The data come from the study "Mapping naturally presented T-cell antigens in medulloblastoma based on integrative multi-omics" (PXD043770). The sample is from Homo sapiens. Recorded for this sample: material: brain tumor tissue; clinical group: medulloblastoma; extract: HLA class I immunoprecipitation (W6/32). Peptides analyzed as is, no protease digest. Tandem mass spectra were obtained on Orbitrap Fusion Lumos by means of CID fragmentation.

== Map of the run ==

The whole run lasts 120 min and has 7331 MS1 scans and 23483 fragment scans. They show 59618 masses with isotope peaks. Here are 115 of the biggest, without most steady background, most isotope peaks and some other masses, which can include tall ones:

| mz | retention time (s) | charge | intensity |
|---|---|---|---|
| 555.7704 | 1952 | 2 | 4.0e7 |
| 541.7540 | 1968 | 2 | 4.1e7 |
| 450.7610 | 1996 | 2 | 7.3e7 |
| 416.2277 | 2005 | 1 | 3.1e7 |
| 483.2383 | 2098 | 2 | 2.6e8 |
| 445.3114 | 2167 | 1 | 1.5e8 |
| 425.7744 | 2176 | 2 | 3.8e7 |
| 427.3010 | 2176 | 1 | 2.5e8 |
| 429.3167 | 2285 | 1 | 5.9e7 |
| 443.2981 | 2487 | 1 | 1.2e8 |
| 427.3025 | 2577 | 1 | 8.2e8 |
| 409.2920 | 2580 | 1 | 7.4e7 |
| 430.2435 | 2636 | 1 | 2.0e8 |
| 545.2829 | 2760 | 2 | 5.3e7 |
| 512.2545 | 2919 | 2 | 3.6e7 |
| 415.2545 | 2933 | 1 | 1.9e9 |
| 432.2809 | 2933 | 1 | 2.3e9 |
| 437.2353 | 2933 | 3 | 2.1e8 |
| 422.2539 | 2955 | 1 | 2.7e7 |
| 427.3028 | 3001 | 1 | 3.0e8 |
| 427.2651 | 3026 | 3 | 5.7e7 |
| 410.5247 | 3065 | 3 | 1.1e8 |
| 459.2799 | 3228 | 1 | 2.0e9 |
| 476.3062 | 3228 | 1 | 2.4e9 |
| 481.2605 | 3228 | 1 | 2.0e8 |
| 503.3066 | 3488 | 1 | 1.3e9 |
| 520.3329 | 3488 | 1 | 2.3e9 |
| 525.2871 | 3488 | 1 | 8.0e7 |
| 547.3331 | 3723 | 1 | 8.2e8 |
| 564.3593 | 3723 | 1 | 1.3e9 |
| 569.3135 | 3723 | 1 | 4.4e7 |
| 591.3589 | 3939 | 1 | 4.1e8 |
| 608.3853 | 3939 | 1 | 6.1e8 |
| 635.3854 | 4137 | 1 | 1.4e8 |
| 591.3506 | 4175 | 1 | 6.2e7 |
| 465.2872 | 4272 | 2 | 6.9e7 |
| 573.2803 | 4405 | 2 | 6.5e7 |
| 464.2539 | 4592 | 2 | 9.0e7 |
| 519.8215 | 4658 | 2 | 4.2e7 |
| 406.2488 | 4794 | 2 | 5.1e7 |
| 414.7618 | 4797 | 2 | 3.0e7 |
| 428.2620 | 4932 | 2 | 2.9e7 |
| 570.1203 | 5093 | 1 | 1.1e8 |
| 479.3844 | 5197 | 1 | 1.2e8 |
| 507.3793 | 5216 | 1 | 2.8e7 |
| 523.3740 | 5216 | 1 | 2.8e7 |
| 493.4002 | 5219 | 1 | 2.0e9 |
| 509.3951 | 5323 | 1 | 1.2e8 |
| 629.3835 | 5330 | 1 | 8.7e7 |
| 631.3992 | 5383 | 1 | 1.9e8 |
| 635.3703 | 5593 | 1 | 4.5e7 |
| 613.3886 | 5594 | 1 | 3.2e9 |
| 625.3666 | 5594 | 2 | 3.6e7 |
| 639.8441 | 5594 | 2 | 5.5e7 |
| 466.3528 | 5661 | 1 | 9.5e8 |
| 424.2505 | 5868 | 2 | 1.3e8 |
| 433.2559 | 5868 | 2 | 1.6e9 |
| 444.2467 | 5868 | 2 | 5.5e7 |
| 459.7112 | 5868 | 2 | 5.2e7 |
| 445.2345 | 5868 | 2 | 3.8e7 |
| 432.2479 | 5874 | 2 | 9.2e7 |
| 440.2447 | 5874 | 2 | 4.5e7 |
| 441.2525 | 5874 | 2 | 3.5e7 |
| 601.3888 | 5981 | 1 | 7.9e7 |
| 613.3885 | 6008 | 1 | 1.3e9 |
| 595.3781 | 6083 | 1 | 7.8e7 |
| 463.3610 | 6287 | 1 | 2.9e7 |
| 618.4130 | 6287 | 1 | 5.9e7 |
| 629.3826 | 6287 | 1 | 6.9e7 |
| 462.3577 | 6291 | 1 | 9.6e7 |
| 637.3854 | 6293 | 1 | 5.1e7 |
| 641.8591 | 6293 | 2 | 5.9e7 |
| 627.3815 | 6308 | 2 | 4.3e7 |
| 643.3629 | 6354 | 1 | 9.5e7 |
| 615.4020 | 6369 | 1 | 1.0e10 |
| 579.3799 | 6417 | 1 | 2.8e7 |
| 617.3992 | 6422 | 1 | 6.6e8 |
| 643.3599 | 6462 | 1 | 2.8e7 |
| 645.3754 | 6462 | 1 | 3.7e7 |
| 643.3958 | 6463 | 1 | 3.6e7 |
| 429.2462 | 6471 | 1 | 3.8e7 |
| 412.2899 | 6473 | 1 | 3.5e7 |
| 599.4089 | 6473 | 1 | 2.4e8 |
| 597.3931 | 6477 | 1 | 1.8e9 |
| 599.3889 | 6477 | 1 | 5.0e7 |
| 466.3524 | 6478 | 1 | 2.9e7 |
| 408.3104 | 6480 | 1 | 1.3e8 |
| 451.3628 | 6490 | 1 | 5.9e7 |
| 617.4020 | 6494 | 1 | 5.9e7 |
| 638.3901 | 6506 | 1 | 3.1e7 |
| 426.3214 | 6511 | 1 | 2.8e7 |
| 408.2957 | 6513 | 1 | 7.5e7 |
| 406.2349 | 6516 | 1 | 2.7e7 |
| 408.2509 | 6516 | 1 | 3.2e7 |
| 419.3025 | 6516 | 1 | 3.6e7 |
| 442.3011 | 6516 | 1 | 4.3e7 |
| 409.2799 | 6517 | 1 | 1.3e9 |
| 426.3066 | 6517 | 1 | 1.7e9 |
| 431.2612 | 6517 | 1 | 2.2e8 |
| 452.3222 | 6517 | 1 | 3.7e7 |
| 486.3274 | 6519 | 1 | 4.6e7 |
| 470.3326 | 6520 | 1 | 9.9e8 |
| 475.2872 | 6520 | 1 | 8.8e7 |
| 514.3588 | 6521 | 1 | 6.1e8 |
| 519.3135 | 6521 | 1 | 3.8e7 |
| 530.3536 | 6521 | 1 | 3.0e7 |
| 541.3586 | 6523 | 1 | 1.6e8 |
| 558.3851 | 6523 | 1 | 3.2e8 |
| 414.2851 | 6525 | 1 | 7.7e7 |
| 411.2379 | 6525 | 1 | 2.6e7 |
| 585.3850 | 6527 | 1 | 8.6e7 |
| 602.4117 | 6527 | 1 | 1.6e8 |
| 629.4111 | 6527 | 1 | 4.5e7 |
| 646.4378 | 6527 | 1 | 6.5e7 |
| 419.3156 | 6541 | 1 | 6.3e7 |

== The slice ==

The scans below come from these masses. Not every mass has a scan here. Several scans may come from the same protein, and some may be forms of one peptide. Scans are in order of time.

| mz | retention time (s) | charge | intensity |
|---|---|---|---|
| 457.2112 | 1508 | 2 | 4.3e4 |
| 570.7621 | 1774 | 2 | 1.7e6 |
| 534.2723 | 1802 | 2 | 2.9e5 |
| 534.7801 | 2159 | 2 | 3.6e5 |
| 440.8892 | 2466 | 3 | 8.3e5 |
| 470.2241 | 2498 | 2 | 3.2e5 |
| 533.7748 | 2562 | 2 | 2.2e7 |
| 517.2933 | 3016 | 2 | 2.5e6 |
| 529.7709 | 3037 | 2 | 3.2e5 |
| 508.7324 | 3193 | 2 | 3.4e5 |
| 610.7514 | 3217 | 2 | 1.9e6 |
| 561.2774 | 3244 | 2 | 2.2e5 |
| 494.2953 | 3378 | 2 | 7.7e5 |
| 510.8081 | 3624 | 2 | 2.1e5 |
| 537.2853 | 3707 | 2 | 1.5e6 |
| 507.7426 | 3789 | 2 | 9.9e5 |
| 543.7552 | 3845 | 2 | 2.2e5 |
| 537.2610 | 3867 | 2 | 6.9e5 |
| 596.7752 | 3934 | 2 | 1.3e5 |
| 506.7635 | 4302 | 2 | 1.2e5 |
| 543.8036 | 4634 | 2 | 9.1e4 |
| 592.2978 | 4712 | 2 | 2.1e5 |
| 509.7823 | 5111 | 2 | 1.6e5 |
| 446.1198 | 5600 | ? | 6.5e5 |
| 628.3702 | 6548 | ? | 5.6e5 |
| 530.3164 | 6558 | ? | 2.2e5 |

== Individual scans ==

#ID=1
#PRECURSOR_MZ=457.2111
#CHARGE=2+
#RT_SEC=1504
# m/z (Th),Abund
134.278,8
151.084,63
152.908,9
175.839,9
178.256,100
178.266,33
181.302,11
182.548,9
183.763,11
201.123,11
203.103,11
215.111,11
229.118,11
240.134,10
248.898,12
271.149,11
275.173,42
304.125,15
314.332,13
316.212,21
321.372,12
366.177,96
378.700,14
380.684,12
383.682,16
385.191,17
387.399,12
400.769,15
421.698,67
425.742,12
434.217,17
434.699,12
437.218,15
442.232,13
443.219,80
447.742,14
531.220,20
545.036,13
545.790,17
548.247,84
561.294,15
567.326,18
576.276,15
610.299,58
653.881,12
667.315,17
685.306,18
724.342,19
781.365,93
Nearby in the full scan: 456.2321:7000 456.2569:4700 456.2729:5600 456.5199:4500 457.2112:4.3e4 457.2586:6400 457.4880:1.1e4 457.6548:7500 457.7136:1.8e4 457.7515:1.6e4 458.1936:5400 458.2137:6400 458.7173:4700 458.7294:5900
Plausible peptides:
- VEHPFGGGN (prob. 0.99)
Protein: Large ribosomal subunit protein uL2 (RPL8, P62917)
Assigned peaks: 201.123: a2; 229.118: b2; 304.125: y4; 366.177: b3; 531.220: y6-NH3; 548.247: y6; 610.299: b5; 667.315: b6; 685.306: y7; 724.342: b7; 781.365: b8

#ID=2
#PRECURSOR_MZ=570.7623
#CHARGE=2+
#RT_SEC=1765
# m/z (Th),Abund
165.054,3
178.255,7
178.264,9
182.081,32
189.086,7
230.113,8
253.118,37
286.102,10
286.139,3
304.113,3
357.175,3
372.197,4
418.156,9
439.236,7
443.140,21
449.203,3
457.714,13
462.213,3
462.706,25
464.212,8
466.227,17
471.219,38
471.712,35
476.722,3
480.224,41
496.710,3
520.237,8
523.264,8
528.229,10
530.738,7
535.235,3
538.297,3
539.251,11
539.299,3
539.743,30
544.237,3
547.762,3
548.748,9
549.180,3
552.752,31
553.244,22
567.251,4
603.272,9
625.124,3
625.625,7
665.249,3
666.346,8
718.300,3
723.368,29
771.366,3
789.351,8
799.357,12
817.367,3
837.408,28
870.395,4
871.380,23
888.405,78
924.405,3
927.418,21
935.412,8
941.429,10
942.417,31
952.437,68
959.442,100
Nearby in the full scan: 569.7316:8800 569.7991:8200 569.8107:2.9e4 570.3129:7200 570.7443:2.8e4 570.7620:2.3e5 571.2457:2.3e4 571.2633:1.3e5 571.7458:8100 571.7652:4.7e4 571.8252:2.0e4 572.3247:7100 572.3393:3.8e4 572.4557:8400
Plausible peptides:
- TSDNGKDGLAY (prob. 0.99)
Protein: Fizzy-related protein homolog (FZR1, Q9UM11)
Assigned peaks: 182.081: y1; 189.086: b2; 253.118: y2; 286.102: b3-H2O; 286.139: internal-DGL; 304.113: b3; 357.175: internal-DGLA; 418.156: b4; 471.219: b10-H2O++; 471.712: b10-NH3++; 476.722: y9++; 480.224: b10++; 520.237: y10++; 603.272: b6; 666.346: y6; 718.300: b7; 723.368: y7; 837.408: y8; 870.395: b9-H2O; 871.380: b9-NH3; 888.405: b9; 935.412: y9-NH3; 941.429: b10-H2O; 942.417: b10-NH3; 952.437: y9; 959.442: b10

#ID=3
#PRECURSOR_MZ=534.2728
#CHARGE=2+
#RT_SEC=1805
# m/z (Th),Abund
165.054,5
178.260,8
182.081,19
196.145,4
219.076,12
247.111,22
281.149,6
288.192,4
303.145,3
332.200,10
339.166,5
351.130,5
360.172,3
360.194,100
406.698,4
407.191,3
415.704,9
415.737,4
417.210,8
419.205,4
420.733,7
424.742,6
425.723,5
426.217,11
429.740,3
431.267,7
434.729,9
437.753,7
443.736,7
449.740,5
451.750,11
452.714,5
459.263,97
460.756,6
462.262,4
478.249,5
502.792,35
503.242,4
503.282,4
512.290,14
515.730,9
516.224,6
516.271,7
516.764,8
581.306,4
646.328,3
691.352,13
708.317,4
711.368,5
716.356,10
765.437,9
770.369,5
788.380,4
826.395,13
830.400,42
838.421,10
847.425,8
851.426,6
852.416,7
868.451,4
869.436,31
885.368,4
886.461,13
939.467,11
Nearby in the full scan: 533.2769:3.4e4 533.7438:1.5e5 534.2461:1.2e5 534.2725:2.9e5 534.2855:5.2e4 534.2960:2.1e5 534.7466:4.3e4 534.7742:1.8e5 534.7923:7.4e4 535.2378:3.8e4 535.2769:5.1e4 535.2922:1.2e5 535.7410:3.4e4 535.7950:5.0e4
Plausible peptides:
- QLDNKTSVY (prob. 0.99)
Protein: Zinc finger protein 287 (ZNF287, Q9HBT7)
Assigned peaks: 182.081: y1; 281.149: y2; 339.166: b3-H2O; 434.729: b8-H2O++; 443.736: b8++; 581.306: b5-H2O; 711.368: y6; 770.369: b7-NH3; 826.395: y7; 868.451: b8-H2O; 869.436: b8-NH3; 886.461: b8; 939.467: y8

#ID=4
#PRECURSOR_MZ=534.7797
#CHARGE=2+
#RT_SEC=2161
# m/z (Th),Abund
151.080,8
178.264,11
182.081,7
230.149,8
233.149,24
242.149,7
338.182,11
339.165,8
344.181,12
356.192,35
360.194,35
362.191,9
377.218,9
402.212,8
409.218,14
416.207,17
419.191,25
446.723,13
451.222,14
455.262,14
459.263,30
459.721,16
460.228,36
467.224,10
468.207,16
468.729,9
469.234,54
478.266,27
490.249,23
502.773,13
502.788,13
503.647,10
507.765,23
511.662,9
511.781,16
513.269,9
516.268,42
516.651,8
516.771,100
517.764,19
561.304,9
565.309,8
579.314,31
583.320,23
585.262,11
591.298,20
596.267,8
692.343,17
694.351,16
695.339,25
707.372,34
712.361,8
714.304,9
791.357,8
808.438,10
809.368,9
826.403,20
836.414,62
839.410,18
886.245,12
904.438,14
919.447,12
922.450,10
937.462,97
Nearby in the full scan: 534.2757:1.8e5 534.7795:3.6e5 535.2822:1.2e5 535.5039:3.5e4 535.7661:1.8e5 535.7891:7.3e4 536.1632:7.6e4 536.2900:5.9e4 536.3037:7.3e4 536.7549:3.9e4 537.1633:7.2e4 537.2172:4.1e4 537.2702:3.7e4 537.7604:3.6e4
Plausible peptides:
- KTFTTQETI (prob. 0.99)
Protein: Glucose-6-phosphate isomerase (GPI, P06744)
Assigned peaks: 230.149: b2; 233.149: y2; 344.181: y3-H2O; 360.194: b3-NH3; 362.191: y3; 377.218: b3; 460.228: b8-H2O++; 469.234: b8++; 478.266: b4; 490.249: y4; 561.304: b5-H2O; 579.314: b5; 591.298: y5; 692.343: y6; 707.372: b6; 836.414: b7; 839.410: y7; 919.447: b8-H2O; 922.450: y8-H2O; 937.462: b8

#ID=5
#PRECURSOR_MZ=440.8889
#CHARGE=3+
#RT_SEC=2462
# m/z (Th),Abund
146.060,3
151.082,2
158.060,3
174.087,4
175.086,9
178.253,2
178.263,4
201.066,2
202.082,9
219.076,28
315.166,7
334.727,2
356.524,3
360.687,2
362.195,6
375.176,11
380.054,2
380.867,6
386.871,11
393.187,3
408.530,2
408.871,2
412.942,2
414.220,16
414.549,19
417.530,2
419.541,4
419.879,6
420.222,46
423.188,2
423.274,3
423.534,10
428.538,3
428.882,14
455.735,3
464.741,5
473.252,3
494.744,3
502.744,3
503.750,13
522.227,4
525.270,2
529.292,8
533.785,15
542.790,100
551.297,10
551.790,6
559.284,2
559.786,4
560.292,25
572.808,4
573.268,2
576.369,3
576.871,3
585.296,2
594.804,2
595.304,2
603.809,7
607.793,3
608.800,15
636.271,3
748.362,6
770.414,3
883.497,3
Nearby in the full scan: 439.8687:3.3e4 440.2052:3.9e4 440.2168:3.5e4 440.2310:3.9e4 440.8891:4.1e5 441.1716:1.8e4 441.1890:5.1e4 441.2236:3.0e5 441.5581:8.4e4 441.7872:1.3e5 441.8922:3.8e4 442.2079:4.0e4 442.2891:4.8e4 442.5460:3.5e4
Plausible peptides: unidentified

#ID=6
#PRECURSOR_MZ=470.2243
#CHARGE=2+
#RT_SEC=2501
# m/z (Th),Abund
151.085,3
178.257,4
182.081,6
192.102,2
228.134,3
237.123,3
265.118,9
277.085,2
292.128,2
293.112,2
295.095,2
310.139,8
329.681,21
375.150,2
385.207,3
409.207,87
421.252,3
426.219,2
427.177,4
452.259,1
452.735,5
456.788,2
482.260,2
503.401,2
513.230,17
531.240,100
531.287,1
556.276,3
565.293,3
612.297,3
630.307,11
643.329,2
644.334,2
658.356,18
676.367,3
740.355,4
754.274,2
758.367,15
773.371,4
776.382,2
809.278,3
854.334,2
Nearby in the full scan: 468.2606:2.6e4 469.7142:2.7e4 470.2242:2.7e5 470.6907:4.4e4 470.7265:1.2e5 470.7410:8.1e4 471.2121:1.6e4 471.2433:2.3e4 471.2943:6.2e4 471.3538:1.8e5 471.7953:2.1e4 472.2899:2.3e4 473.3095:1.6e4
Plausible peptides:
- GTDTGVVQY (prob. 0.99)
Protein: WD repeat-containing protein 19 (WDR19, Q8NEZ3)
Assigned peaks: 182.081: y1; 228.134: internal-VQ; 292.128: y2-H2O; 293.112: y2-NH3; 310.139: y2; 375.150: b4; 409.207: y3; 513.230: b6-H2O; 531.240: b6; 565.293: y5; 612.297: b7-H2O; 630.307: b7; 740.355: b8-H2O; 758.367: b8

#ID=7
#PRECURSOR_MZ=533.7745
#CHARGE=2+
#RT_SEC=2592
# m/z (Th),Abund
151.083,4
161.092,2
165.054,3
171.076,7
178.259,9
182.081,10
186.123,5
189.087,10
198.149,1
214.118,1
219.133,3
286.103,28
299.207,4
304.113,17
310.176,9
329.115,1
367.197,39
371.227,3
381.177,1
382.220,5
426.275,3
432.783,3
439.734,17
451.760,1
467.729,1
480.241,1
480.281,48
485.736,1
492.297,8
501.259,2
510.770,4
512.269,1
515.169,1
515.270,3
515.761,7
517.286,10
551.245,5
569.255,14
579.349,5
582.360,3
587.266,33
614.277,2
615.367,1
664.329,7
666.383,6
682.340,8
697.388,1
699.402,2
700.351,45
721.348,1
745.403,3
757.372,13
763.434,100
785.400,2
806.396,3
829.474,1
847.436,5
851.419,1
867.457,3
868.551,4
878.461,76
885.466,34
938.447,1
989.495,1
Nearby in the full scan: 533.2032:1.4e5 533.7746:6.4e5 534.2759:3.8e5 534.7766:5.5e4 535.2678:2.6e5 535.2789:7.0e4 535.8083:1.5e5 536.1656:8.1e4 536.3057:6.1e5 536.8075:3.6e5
Plausible peptides:
- STDPSVLGKY (prob. 0.99)
Protein: Transcription factor HES-1 (HES1, Q14469)
Assigned peaks: 161.092: a2; 171.076: b2-H2O; 182.081: y1; 186.123: internal-GK; 189.087: b2; 286.103: b3-H2O; 299.207: internal-LGK; 304.113: b3; 310.176: y2; 367.197: y3; 382.220: y7++; 439.734: y8++; 480.281: y4; 569.255: b6-H2O; 579.349: y5; 582.360: internal-PSVLGK; 587.266: b6; 666.383: y6; 682.340: b7-H2O; 700.351: b7; 757.372: b8; 763.434: y7; 867.457: b9-H2O; 878.461: y8; 885.466: b9

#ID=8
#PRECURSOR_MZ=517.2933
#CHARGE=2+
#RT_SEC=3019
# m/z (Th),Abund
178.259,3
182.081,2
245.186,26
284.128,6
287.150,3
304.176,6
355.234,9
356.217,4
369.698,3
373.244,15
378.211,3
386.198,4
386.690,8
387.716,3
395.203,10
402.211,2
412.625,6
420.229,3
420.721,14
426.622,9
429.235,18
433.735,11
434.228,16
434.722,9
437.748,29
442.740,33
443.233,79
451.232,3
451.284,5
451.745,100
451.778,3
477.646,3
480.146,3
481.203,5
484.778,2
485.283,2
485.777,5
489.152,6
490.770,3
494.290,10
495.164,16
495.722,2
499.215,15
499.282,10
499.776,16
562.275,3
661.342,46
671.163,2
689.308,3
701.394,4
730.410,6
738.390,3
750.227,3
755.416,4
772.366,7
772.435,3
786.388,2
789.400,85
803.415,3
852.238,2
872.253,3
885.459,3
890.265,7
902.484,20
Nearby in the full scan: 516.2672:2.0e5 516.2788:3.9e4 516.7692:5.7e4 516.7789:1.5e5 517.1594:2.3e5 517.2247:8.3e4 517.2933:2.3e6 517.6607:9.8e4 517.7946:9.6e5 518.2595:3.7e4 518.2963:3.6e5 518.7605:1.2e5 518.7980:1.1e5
Plausible peptides:
- FRSNGVQLL (prob. 0.99)
Protein: Protein unc-45 homolog A (UNC45A, Q9H3U1)
Assigned peaks: 245.186: y2; 287.150: b2-NH3; 304.176: b2; 355.234: y3-H2O; 356.217: y3-NH3; 373.244: y3; 386.198: b7-H2O++; 386.690: b7-NH3++; 395.203: b7++; 442.740: b8-H2O++; 443.233: b8-NH3++; 451.745: b8++; 562.275: b5; 661.342: b6; 730.410: y7; 772.366: b7-NH3; 789.400: b7; 885.459: b8-NH3; 902.484: b8

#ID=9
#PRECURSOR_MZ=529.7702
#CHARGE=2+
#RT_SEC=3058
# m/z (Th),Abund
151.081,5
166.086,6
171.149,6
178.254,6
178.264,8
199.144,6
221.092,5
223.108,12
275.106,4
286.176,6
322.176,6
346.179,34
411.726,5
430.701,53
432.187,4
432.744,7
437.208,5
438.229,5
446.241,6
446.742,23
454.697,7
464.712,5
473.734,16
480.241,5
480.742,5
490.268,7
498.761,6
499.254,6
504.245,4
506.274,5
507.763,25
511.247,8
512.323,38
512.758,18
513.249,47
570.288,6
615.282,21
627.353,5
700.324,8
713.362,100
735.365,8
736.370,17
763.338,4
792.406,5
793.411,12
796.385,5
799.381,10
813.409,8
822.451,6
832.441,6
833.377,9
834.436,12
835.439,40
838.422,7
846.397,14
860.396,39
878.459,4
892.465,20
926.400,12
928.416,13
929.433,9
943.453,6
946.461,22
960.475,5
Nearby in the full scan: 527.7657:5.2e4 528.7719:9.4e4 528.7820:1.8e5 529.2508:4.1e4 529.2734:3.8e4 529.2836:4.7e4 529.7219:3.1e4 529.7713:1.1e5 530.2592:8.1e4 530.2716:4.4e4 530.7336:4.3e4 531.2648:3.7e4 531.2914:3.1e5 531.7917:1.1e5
Plausible peptides:
- VVM(ox)PIAHEF (prob. 0.99)
Protein: Histone deacetylase 5 (HDAC5, Q9UQL6)
Assigned peaks: 166.086: y1; 171.149: a2; 199.144: b2; 346.179: b3; 430.701: y7++; 432.187: y3; 438.229: b8-H2O++; 480.241: y8++; 480.742: y8++ iso1; 627.353: b6; 713.362: y6; 860.396: y7

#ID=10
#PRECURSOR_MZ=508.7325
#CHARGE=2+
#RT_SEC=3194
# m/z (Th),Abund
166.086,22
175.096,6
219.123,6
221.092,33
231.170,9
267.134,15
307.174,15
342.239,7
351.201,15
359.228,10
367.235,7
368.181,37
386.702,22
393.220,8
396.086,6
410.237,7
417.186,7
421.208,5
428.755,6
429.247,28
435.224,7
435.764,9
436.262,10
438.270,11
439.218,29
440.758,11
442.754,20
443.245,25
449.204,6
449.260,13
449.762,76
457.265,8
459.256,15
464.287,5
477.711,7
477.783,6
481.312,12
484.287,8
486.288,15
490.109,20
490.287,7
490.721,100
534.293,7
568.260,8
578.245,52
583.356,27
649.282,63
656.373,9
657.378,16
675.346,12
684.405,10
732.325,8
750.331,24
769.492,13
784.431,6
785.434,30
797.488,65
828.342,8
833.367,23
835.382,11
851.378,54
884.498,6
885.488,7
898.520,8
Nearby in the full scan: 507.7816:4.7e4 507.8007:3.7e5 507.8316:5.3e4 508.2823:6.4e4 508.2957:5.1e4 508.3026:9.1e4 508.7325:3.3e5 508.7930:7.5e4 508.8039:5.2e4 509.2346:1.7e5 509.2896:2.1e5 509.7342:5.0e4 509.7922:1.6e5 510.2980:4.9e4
Plausible peptides:
- VADYEATTF (prob. 0.99)
Protein: Translocon-associated protein subunit gamma (SSR3, Q9UNL2)
Assigned peaks: 166.086: y1; 267.134: y2; 368.181: y3; 421.208: y4-H2O; 439.218: y4; 449.204: b4; 568.260: y5; 578.245: b5; 649.282: b6; 732.325: b7-H2O; 750.331: b7; 828.342: y7-H2O; 833.367: b8-H2O; 851.378: b8

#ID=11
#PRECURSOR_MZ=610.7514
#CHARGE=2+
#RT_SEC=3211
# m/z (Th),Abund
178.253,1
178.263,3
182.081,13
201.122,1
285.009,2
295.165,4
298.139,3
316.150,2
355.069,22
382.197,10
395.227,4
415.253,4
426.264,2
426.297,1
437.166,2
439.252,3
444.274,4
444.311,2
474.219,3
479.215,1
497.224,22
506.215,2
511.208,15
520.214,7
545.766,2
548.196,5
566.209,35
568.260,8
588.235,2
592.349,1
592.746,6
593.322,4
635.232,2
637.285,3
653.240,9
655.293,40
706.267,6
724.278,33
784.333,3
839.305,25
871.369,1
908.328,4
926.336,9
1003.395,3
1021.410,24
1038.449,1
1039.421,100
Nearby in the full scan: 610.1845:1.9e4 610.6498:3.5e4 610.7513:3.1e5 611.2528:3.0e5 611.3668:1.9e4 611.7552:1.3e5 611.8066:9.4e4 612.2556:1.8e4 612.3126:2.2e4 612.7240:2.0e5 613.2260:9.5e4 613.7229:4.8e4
Plausible peptides:
- FSDSESADSLY (prob. 0.99)
Protein: Regulator of cell cycle RGCC (RGCC, Q9H4X1)
Assigned peaks: 182.081: y1; 201.122: internal-SL; 295.165: y2; 298.139: internal-DSL-H2O; 316.150: internal-DSL; 382.197: y3; 437.166: b4; 479.215: y4-H2O; 497.224: y4; 548.196: b5-H2O; 566.209: b5; 568.260: y5; 635.232: b6-H2O; 637.285: y6-H2O; 653.240: b6; 655.293: y6; 706.267: b7-H2O; 724.278: b7; 784.333: y7; 839.305: b8; 871.369: y8; 908.328: b9-H2O; 926.336: b9; 1021.410: b10-H2O; 1039.421: b10

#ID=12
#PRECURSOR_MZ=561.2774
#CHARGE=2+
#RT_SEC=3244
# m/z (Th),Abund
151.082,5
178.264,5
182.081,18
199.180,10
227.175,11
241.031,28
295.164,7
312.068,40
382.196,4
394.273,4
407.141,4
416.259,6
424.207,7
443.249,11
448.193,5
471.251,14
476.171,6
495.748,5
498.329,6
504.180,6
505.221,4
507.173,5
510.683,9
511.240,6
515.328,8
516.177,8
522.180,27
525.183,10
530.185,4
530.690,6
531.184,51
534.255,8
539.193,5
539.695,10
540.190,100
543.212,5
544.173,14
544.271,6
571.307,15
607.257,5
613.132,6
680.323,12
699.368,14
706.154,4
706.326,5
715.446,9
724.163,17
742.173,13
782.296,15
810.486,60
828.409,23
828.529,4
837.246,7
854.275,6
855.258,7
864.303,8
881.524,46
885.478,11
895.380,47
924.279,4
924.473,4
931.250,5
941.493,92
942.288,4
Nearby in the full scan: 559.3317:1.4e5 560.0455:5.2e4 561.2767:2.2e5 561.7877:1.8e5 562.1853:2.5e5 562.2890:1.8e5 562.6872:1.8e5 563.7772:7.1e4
Plausible peptides:
- ILDTAGQEEF-(amid) (prob. 0.90)
Protein: Ras-related protein R-Ras (RRAS, P10301) (or a close relative)
Assigned peaks: 199.180: a2; 227.175: b2; 443.249: b4; 571.307: b6; 699.368: b7; 828.409: b8; 895.380: y8

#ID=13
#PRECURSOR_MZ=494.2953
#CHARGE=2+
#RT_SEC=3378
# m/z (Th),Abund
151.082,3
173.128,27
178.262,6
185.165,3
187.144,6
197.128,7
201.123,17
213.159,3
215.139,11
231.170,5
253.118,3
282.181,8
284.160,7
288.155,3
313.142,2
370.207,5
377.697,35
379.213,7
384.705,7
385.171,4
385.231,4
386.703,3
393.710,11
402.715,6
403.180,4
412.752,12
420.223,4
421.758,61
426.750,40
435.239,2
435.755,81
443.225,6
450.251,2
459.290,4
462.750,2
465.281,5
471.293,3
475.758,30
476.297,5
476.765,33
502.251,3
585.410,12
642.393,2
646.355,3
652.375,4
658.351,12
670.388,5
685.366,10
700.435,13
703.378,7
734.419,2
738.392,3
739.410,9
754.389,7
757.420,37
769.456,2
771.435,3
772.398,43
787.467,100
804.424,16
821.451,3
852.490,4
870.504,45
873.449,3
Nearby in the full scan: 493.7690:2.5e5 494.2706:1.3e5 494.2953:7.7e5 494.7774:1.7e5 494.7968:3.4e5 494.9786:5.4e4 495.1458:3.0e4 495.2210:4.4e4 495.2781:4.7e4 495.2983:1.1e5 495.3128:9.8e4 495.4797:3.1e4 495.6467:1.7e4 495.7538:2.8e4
Plausible peptides:
- SLSDVRVIV (prob. 0.99)
Protein: Ral GTPase-activating protein subunit alpha-2 (RALGAPA2, Q2PPJ7)
Assigned peaks: 173.128: a2; 201.123: b2; 213.159: y2-H2O; 231.170: y2; 288.155: b3; 370.207: b7-H2O++; 379.213: b7++; 385.171: b4-H2O; 385.231: y7-H2O++; 403.180: b4; 426.750: b8-H2O++; 435.755: b8++; 502.251: b5; 585.410: y5; 658.351: b6; 700.435: y6; 739.410: b7-H2O; 757.420: b7; 769.456: y7-H2O; 787.467: y7; 852.490: b8-H2O; 870.504: b8
Probably co-isolated: ITSPVHVSF, charge 2, m/z 493.77; its peaks: 215.139: b2; 253.118: y2; 685.366: y6; 734.419: b7; 772.398: y7; 821.451: b8; 873.449: y8

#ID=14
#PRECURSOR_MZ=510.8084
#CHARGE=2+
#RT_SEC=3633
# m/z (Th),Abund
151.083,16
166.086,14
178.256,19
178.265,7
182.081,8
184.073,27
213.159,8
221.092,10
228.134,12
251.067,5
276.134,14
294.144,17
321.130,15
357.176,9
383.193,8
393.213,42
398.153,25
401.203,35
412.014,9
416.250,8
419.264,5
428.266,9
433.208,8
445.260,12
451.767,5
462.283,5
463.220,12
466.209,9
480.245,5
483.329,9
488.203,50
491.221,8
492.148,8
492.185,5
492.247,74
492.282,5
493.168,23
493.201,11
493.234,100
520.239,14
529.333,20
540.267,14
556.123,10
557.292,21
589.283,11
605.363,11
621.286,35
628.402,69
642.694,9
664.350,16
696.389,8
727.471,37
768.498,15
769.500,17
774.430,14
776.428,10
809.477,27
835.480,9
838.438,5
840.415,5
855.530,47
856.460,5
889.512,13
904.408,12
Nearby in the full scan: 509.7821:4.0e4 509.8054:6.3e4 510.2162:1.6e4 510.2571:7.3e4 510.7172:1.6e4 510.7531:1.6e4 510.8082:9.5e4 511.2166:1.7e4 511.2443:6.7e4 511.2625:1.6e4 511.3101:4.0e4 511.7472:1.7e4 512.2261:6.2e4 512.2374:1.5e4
Plausible peptides:
- KTSVLVVQF (prob. 0.99)
Protein: Two pore channel protein 1 (TPCN1, Q9ULQ1)
Assigned peaks: 166.086: y1; 276.134: y2-H2O; 294.144: y2; 393.213: y3; 416.250: b4; 419.264: b8-H2O++; 428.266: b8++; 492.282: y4; 529.333: b5; 605.363: y5; 628.402: b6; 727.471: b7; 855.530: b8

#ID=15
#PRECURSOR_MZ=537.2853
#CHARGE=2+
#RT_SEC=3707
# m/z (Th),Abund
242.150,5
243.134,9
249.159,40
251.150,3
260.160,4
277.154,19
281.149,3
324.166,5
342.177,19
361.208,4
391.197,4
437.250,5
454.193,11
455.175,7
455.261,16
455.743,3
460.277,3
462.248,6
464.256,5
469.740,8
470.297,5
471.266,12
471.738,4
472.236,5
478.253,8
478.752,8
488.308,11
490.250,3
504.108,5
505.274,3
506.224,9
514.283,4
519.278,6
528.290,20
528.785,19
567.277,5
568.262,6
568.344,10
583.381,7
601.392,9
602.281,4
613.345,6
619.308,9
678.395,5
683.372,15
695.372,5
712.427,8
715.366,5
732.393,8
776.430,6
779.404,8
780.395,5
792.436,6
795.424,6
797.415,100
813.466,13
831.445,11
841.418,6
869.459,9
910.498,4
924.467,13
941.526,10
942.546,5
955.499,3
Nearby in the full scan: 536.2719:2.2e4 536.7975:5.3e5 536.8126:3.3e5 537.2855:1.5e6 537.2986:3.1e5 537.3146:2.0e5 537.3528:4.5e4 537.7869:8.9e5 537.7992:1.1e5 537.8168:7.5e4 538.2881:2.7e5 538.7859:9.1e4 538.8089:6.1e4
Plausible peptides:
- YLNDLIHSV (prob. 0.99)
Protein: A-kinase anchor protein 10, mitochondrial (AKAP10, O43572)
Assigned peaks: 249.159: a2; 251.150: internal-IH; 277.154: b2; 324.166: y3-H2O; 342.177: y3; 391.197: b3; 437.250: y4-H2O; 455.261: y4; 469.740: b8-H2O++; 506.224: b4; 568.344: y5; 602.281: b5-NH3; 619.308: b5; 683.372: y6; 715.366: b6-NH3; 732.393: b6; 779.404: y7-H2O; 780.395: y7-NH3; 797.415: y7; 869.459: b7; 910.498: y8

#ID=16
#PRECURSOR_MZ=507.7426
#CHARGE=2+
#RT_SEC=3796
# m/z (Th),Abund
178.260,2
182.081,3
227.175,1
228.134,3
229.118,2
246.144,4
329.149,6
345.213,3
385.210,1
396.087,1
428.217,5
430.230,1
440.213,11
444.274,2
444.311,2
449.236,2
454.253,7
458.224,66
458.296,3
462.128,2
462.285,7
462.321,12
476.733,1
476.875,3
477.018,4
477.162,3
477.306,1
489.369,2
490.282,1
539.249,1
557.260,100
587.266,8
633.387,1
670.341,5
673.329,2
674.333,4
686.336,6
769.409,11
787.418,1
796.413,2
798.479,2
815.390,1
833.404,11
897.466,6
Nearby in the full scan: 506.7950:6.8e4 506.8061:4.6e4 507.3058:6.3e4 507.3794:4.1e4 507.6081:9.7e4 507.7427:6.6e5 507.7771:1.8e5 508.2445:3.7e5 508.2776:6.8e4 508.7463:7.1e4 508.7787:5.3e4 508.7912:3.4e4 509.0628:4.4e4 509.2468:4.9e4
Plausible peptides:
- ATEGVEVFY (prob. 0.99)
Protein: Glutathione hydrolase 5 proenzyme (GGT5, P36269)
Assigned peaks: 182.081: y1; 229.118: internal-VE; 329.149: y2; 385.210: internal-GVEV; 428.217: y3; 430.230: a5; 440.213: b5-H2O; 458.224: b5; 539.249: y4-H2O; 557.260: y4; 587.266: b6; 686.336: b7; 815.390: b8-H2O; 833.404: b8

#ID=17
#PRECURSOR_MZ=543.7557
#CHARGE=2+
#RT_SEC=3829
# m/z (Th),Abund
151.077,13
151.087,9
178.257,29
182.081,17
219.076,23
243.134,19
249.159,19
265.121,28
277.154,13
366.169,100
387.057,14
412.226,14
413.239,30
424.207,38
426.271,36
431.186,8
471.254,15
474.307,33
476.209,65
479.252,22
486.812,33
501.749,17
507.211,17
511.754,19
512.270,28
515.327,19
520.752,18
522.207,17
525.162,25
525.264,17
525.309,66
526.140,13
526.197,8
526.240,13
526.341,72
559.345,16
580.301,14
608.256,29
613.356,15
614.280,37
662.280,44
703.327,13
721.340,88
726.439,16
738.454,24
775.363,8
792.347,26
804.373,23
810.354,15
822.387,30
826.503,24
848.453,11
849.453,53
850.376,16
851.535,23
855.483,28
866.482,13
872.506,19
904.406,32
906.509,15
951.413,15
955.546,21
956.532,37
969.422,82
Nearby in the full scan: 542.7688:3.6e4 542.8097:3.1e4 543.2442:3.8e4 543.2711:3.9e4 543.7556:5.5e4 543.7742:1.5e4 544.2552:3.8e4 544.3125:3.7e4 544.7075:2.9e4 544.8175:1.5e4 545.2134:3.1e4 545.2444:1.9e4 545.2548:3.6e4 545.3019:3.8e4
Plausible peptides:
- YIDDTLTM(ox)V (prob. 0.99)
Protein: Gametogenetin-binding protein 2 (GGNBP2, Q9H3C7)
Assigned peaks: 249.159: a2; 265.121: y2; 277.154: b2; 366.169: y3; 479.252: y4; 507.211: b4; 511.754: p-CH4SO++; 580.301: y5; 608.256: b5; 703.327: b6-H2O; 721.340: b6; 792.347: y7-H2O; 804.373: b7-H2O; 810.354: y7; 822.387: b7; 951.413: b8-H2O; 969.422: b8
Probably co-isolated: TLAEIAKVEL, charge 2, m/z 543.82; its peaks: 559.345: y5; 826.503: b8; 872.506: y8; 955.546: b9

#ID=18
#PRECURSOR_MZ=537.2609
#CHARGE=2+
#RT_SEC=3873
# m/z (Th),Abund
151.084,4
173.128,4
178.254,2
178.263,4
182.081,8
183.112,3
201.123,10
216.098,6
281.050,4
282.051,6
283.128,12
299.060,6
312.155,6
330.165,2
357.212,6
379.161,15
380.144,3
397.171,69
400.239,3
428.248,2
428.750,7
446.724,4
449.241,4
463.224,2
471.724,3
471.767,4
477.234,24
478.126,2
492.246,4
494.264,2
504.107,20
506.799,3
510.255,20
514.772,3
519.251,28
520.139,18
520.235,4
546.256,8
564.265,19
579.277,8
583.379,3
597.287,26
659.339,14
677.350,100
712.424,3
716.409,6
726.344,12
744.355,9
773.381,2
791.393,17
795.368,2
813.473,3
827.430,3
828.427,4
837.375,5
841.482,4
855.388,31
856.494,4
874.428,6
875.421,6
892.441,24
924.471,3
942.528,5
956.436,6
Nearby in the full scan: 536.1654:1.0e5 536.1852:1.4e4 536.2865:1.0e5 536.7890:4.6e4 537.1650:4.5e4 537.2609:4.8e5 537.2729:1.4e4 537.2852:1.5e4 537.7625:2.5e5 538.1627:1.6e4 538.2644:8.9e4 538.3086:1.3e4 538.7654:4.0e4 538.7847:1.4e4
Plausible peptides:
- VTEFSLNTY (prob. 0.99)
Protein: Collagen alpha-3(VI) chain (COL6A3, P12111)
Assigned peaks: 173.128: a2; 182.081: y1; 183.112: b2-H2O; 201.123: b2; 216.098: internal-NT; 283.128: y2; 312.155: b3-H2O; 330.165: b3; 379.161: y3-H2O; 380.144: y3-NH3; 397.171: y3; 449.241: a4; 477.234: b4; 492.246: y4-H2O; 510.255: y4; 546.256: b5-H2O; 564.265: b5; 579.277: y5-H2O; 597.287: y5; 659.339: b6-H2O; 677.350: b6; 726.344: y6-H2O; 744.355: y6; 773.381: b7-H2O; 791.393: b7; 855.388: y7-H2O; 874.428: b8-H2O; 875.421: b8-NH3; 892.441: b8; 956.436: y8-H2O

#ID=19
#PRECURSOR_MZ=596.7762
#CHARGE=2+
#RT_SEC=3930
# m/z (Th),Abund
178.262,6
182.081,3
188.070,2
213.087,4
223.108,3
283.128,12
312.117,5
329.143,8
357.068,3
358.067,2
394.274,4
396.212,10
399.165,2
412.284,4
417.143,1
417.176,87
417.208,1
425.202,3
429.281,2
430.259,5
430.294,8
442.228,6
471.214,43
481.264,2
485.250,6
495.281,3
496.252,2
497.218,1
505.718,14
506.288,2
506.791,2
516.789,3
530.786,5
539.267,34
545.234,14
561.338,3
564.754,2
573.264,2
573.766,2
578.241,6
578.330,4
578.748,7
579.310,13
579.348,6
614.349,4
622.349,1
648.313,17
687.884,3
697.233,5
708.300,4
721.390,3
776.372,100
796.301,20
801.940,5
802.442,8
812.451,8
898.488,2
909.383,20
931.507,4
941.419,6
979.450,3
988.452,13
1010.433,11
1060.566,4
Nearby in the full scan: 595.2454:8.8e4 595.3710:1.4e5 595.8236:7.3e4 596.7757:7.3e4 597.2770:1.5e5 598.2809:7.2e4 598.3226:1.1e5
Plausible peptides:
- HSFLYQPDW (prob. 0.90)
Protein: Squalene synthase (FDFT1, P37268)
Assigned peaks: 213.087: internal-PD; 399.165: y3-H2O; 417.176: y3; 485.250: b4; 545.234: y4; 648.313: b5; 708.300: y5; 776.372: b6; 988.452: b8

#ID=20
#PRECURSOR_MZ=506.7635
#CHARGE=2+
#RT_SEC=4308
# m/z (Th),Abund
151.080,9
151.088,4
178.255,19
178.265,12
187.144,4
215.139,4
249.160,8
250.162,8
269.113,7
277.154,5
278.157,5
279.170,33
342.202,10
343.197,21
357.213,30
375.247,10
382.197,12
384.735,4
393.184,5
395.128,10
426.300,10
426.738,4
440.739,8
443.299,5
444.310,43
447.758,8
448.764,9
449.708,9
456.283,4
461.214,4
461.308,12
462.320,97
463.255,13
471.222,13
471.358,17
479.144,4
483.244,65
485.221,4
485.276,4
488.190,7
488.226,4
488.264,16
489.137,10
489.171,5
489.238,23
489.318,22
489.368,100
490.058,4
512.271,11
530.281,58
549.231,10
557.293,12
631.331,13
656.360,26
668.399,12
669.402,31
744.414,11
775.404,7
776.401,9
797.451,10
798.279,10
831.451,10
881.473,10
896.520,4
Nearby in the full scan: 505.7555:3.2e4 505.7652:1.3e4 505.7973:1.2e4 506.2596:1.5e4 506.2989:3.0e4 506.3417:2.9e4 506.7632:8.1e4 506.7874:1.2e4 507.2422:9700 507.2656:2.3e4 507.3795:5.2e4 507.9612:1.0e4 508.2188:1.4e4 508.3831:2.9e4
Plausible peptides:
- SLESLTLSY (prob. 0.95)
Protein: Leucine-rich repeat-containing protein 41 (LRRC41, Q15345)
Assigned peaks: 269.113: y2; 382.197: y3; 483.244: y4; 512.271: b5-H2O; 530.281: b5; 631.331: b6; 744.414: b7; 831.451: b8

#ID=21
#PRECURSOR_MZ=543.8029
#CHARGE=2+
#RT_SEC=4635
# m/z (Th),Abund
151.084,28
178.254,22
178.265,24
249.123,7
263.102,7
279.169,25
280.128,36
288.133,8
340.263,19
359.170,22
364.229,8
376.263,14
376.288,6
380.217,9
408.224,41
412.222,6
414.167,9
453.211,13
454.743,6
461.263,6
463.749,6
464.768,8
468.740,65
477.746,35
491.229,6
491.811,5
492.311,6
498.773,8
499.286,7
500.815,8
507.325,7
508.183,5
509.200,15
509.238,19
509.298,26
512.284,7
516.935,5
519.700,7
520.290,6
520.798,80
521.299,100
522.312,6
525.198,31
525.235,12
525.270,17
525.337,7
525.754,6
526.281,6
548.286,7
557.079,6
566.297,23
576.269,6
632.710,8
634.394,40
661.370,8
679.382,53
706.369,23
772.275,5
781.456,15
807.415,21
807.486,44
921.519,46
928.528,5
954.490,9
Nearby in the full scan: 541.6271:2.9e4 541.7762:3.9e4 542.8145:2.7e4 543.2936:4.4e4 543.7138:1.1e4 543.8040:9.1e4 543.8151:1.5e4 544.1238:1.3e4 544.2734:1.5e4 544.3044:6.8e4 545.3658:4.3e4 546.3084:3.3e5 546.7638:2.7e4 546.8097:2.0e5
Plausible peptides:
- ASFFILKNF (prob. 0.99)
Protein: Translocon-associated protein subunit gamma (SSR3, Q9UNL2)
Assigned peaks: 263.102: y2-NH3; 280.128: y2; 288.133: b3-H2O; 408.224: y3; 453.211: b4; 461.263: b8++; 464.768: y7++; 548.286: b5-H2O; 566.297: b5; 634.394: y5; 661.370: b6-H2O; 679.382: b6; 781.456: y6; 921.519: b8; 928.528: y7
Probably co-isolated: M(ox)RFLAATFL, charge 2, m/z 543.29; its peaks: 279.169: y2; 380.217: y3; 706.369: b6; 807.415: b7; 954.490: b8

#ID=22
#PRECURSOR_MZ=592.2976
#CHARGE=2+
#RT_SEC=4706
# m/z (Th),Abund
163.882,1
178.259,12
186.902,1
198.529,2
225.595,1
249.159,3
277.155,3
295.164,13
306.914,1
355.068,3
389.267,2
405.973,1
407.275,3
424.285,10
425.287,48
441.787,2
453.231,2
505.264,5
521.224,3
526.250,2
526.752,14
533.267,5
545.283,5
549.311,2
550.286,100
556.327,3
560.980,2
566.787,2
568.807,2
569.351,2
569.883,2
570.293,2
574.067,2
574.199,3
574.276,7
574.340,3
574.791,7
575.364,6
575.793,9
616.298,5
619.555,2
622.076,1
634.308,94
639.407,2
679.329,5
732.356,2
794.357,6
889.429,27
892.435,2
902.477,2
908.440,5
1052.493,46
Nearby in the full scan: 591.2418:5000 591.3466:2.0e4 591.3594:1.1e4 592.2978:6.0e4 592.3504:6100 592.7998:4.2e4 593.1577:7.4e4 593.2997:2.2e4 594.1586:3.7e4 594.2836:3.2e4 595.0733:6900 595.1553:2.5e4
Plausible peptides:
- YLIDEPSAYL (prob. 0.99)
Protein: ATP-binding cassette sub-family E member 1 (ABCE1, P61221)
Assigned peaks: 249.159: a2; 277.155: b2; 295.164: y2; 453.231: y4; 505.264: b4; 550.286: y5; 616.298: b5-H2O; 634.308: b5; 679.329: y6; 794.357: y7; 889.429: b8; 1052.493: b9

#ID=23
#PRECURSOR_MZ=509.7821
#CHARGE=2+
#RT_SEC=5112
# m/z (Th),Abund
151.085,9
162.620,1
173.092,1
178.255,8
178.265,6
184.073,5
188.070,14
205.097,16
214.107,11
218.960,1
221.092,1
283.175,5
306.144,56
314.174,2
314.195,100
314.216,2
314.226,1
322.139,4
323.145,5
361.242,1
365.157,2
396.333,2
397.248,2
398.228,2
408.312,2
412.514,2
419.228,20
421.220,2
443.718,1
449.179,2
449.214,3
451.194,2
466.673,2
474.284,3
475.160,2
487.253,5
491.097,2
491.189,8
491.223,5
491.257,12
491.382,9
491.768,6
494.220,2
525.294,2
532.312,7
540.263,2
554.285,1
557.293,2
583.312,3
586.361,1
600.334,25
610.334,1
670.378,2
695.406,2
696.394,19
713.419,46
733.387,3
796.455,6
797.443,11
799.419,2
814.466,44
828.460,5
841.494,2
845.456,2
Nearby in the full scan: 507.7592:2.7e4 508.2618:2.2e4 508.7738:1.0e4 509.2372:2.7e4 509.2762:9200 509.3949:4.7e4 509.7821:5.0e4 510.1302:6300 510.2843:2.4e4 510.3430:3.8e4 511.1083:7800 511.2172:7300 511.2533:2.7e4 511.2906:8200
Plausible peptides:
- TALSNLITW (prob. 0.99)
Protein: Mini-chromosome maintenance complex-binding protein (MCMBP, Q9BTE3)
Assigned peaks: 173.092: b2; 205.097: y1; 306.144: y2; 419.228: y3; 487.253: b5; 532.312: y4; 583.312: b6-NH3; 600.334: b6; 695.406: b7-H2O; 696.394: b7-NH3; 713.419: b7; 733.387: y6; 796.455: b8-H2O; 797.443: b8-NH3; 814.466: b8; 828.460: y7-H2O

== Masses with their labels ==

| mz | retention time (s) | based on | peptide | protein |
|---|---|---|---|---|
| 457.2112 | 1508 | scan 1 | VEHPFGGGN | RPL8 |
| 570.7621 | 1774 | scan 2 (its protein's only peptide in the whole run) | TSDNGKDGLAY | FZR1 (rests on one peptide) |
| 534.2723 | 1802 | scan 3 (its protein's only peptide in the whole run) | QLDNKTSVY | ZNF287 (rests on one peptide) |
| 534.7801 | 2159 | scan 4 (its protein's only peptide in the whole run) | KTFTTQETI | GPI (rests on one peptide) |
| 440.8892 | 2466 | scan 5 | unknown | - |
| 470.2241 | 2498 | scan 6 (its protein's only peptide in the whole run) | GTDTGVVQY | WDR19 (rests on one peptide) |
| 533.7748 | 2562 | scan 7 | STDPSVLGKY | HES1 |
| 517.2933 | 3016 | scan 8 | FRSNGVQLL | UNC45A |
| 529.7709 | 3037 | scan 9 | VVM(ox)PIAHEF | HDAC5 |
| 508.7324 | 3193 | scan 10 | VADYEATTF | SSR3 |
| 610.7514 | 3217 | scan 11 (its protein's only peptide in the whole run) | FSDSESADSLY | RGCC (rests on one peptide) |
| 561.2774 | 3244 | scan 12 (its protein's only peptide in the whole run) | ILDTAGQEEF-(amid) | RRAS (or a close relative) (rests on one peptide) |
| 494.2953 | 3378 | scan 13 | SLSDVRVIV | RALGAPA2 |
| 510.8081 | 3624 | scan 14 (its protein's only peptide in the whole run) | KTSVLVVQF | TPCN1 (rests on one peptide) |
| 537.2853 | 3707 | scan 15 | YLNDLIHSV | AKAP10 |
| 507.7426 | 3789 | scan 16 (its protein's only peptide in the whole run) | ATEGVEVFY | GGT5 (rests on one peptide) |
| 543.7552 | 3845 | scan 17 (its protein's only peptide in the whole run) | YIDDTLTM(ox)V | GGNBP2 (rests on one peptide) |
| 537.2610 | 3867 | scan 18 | VTEFSLNTY | COL6A3 |
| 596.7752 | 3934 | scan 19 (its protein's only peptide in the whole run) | HSFLYQPDW | FDFT1 (rests on one peptide) |
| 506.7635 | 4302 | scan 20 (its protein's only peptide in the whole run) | SLESLTLSY | LRRC41 (rests on one peptide) |
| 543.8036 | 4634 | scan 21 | ASFFILKNF | SSR3 |
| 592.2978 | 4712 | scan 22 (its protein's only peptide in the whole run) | YLIDEPSAYL | ABCE1 (rests on one peptide) |
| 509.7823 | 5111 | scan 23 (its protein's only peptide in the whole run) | TALSNLITW | MCMBP (rests on one peptide) |
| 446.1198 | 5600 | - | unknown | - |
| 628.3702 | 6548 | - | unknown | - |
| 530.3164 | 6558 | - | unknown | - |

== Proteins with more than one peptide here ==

- Scans 10 and 21: 2 peptides of Translocon-associated protein subunit gamma (SSR3, Q9UNL2). These scans cover residues 128-136 and 152-160 of its 185 residues.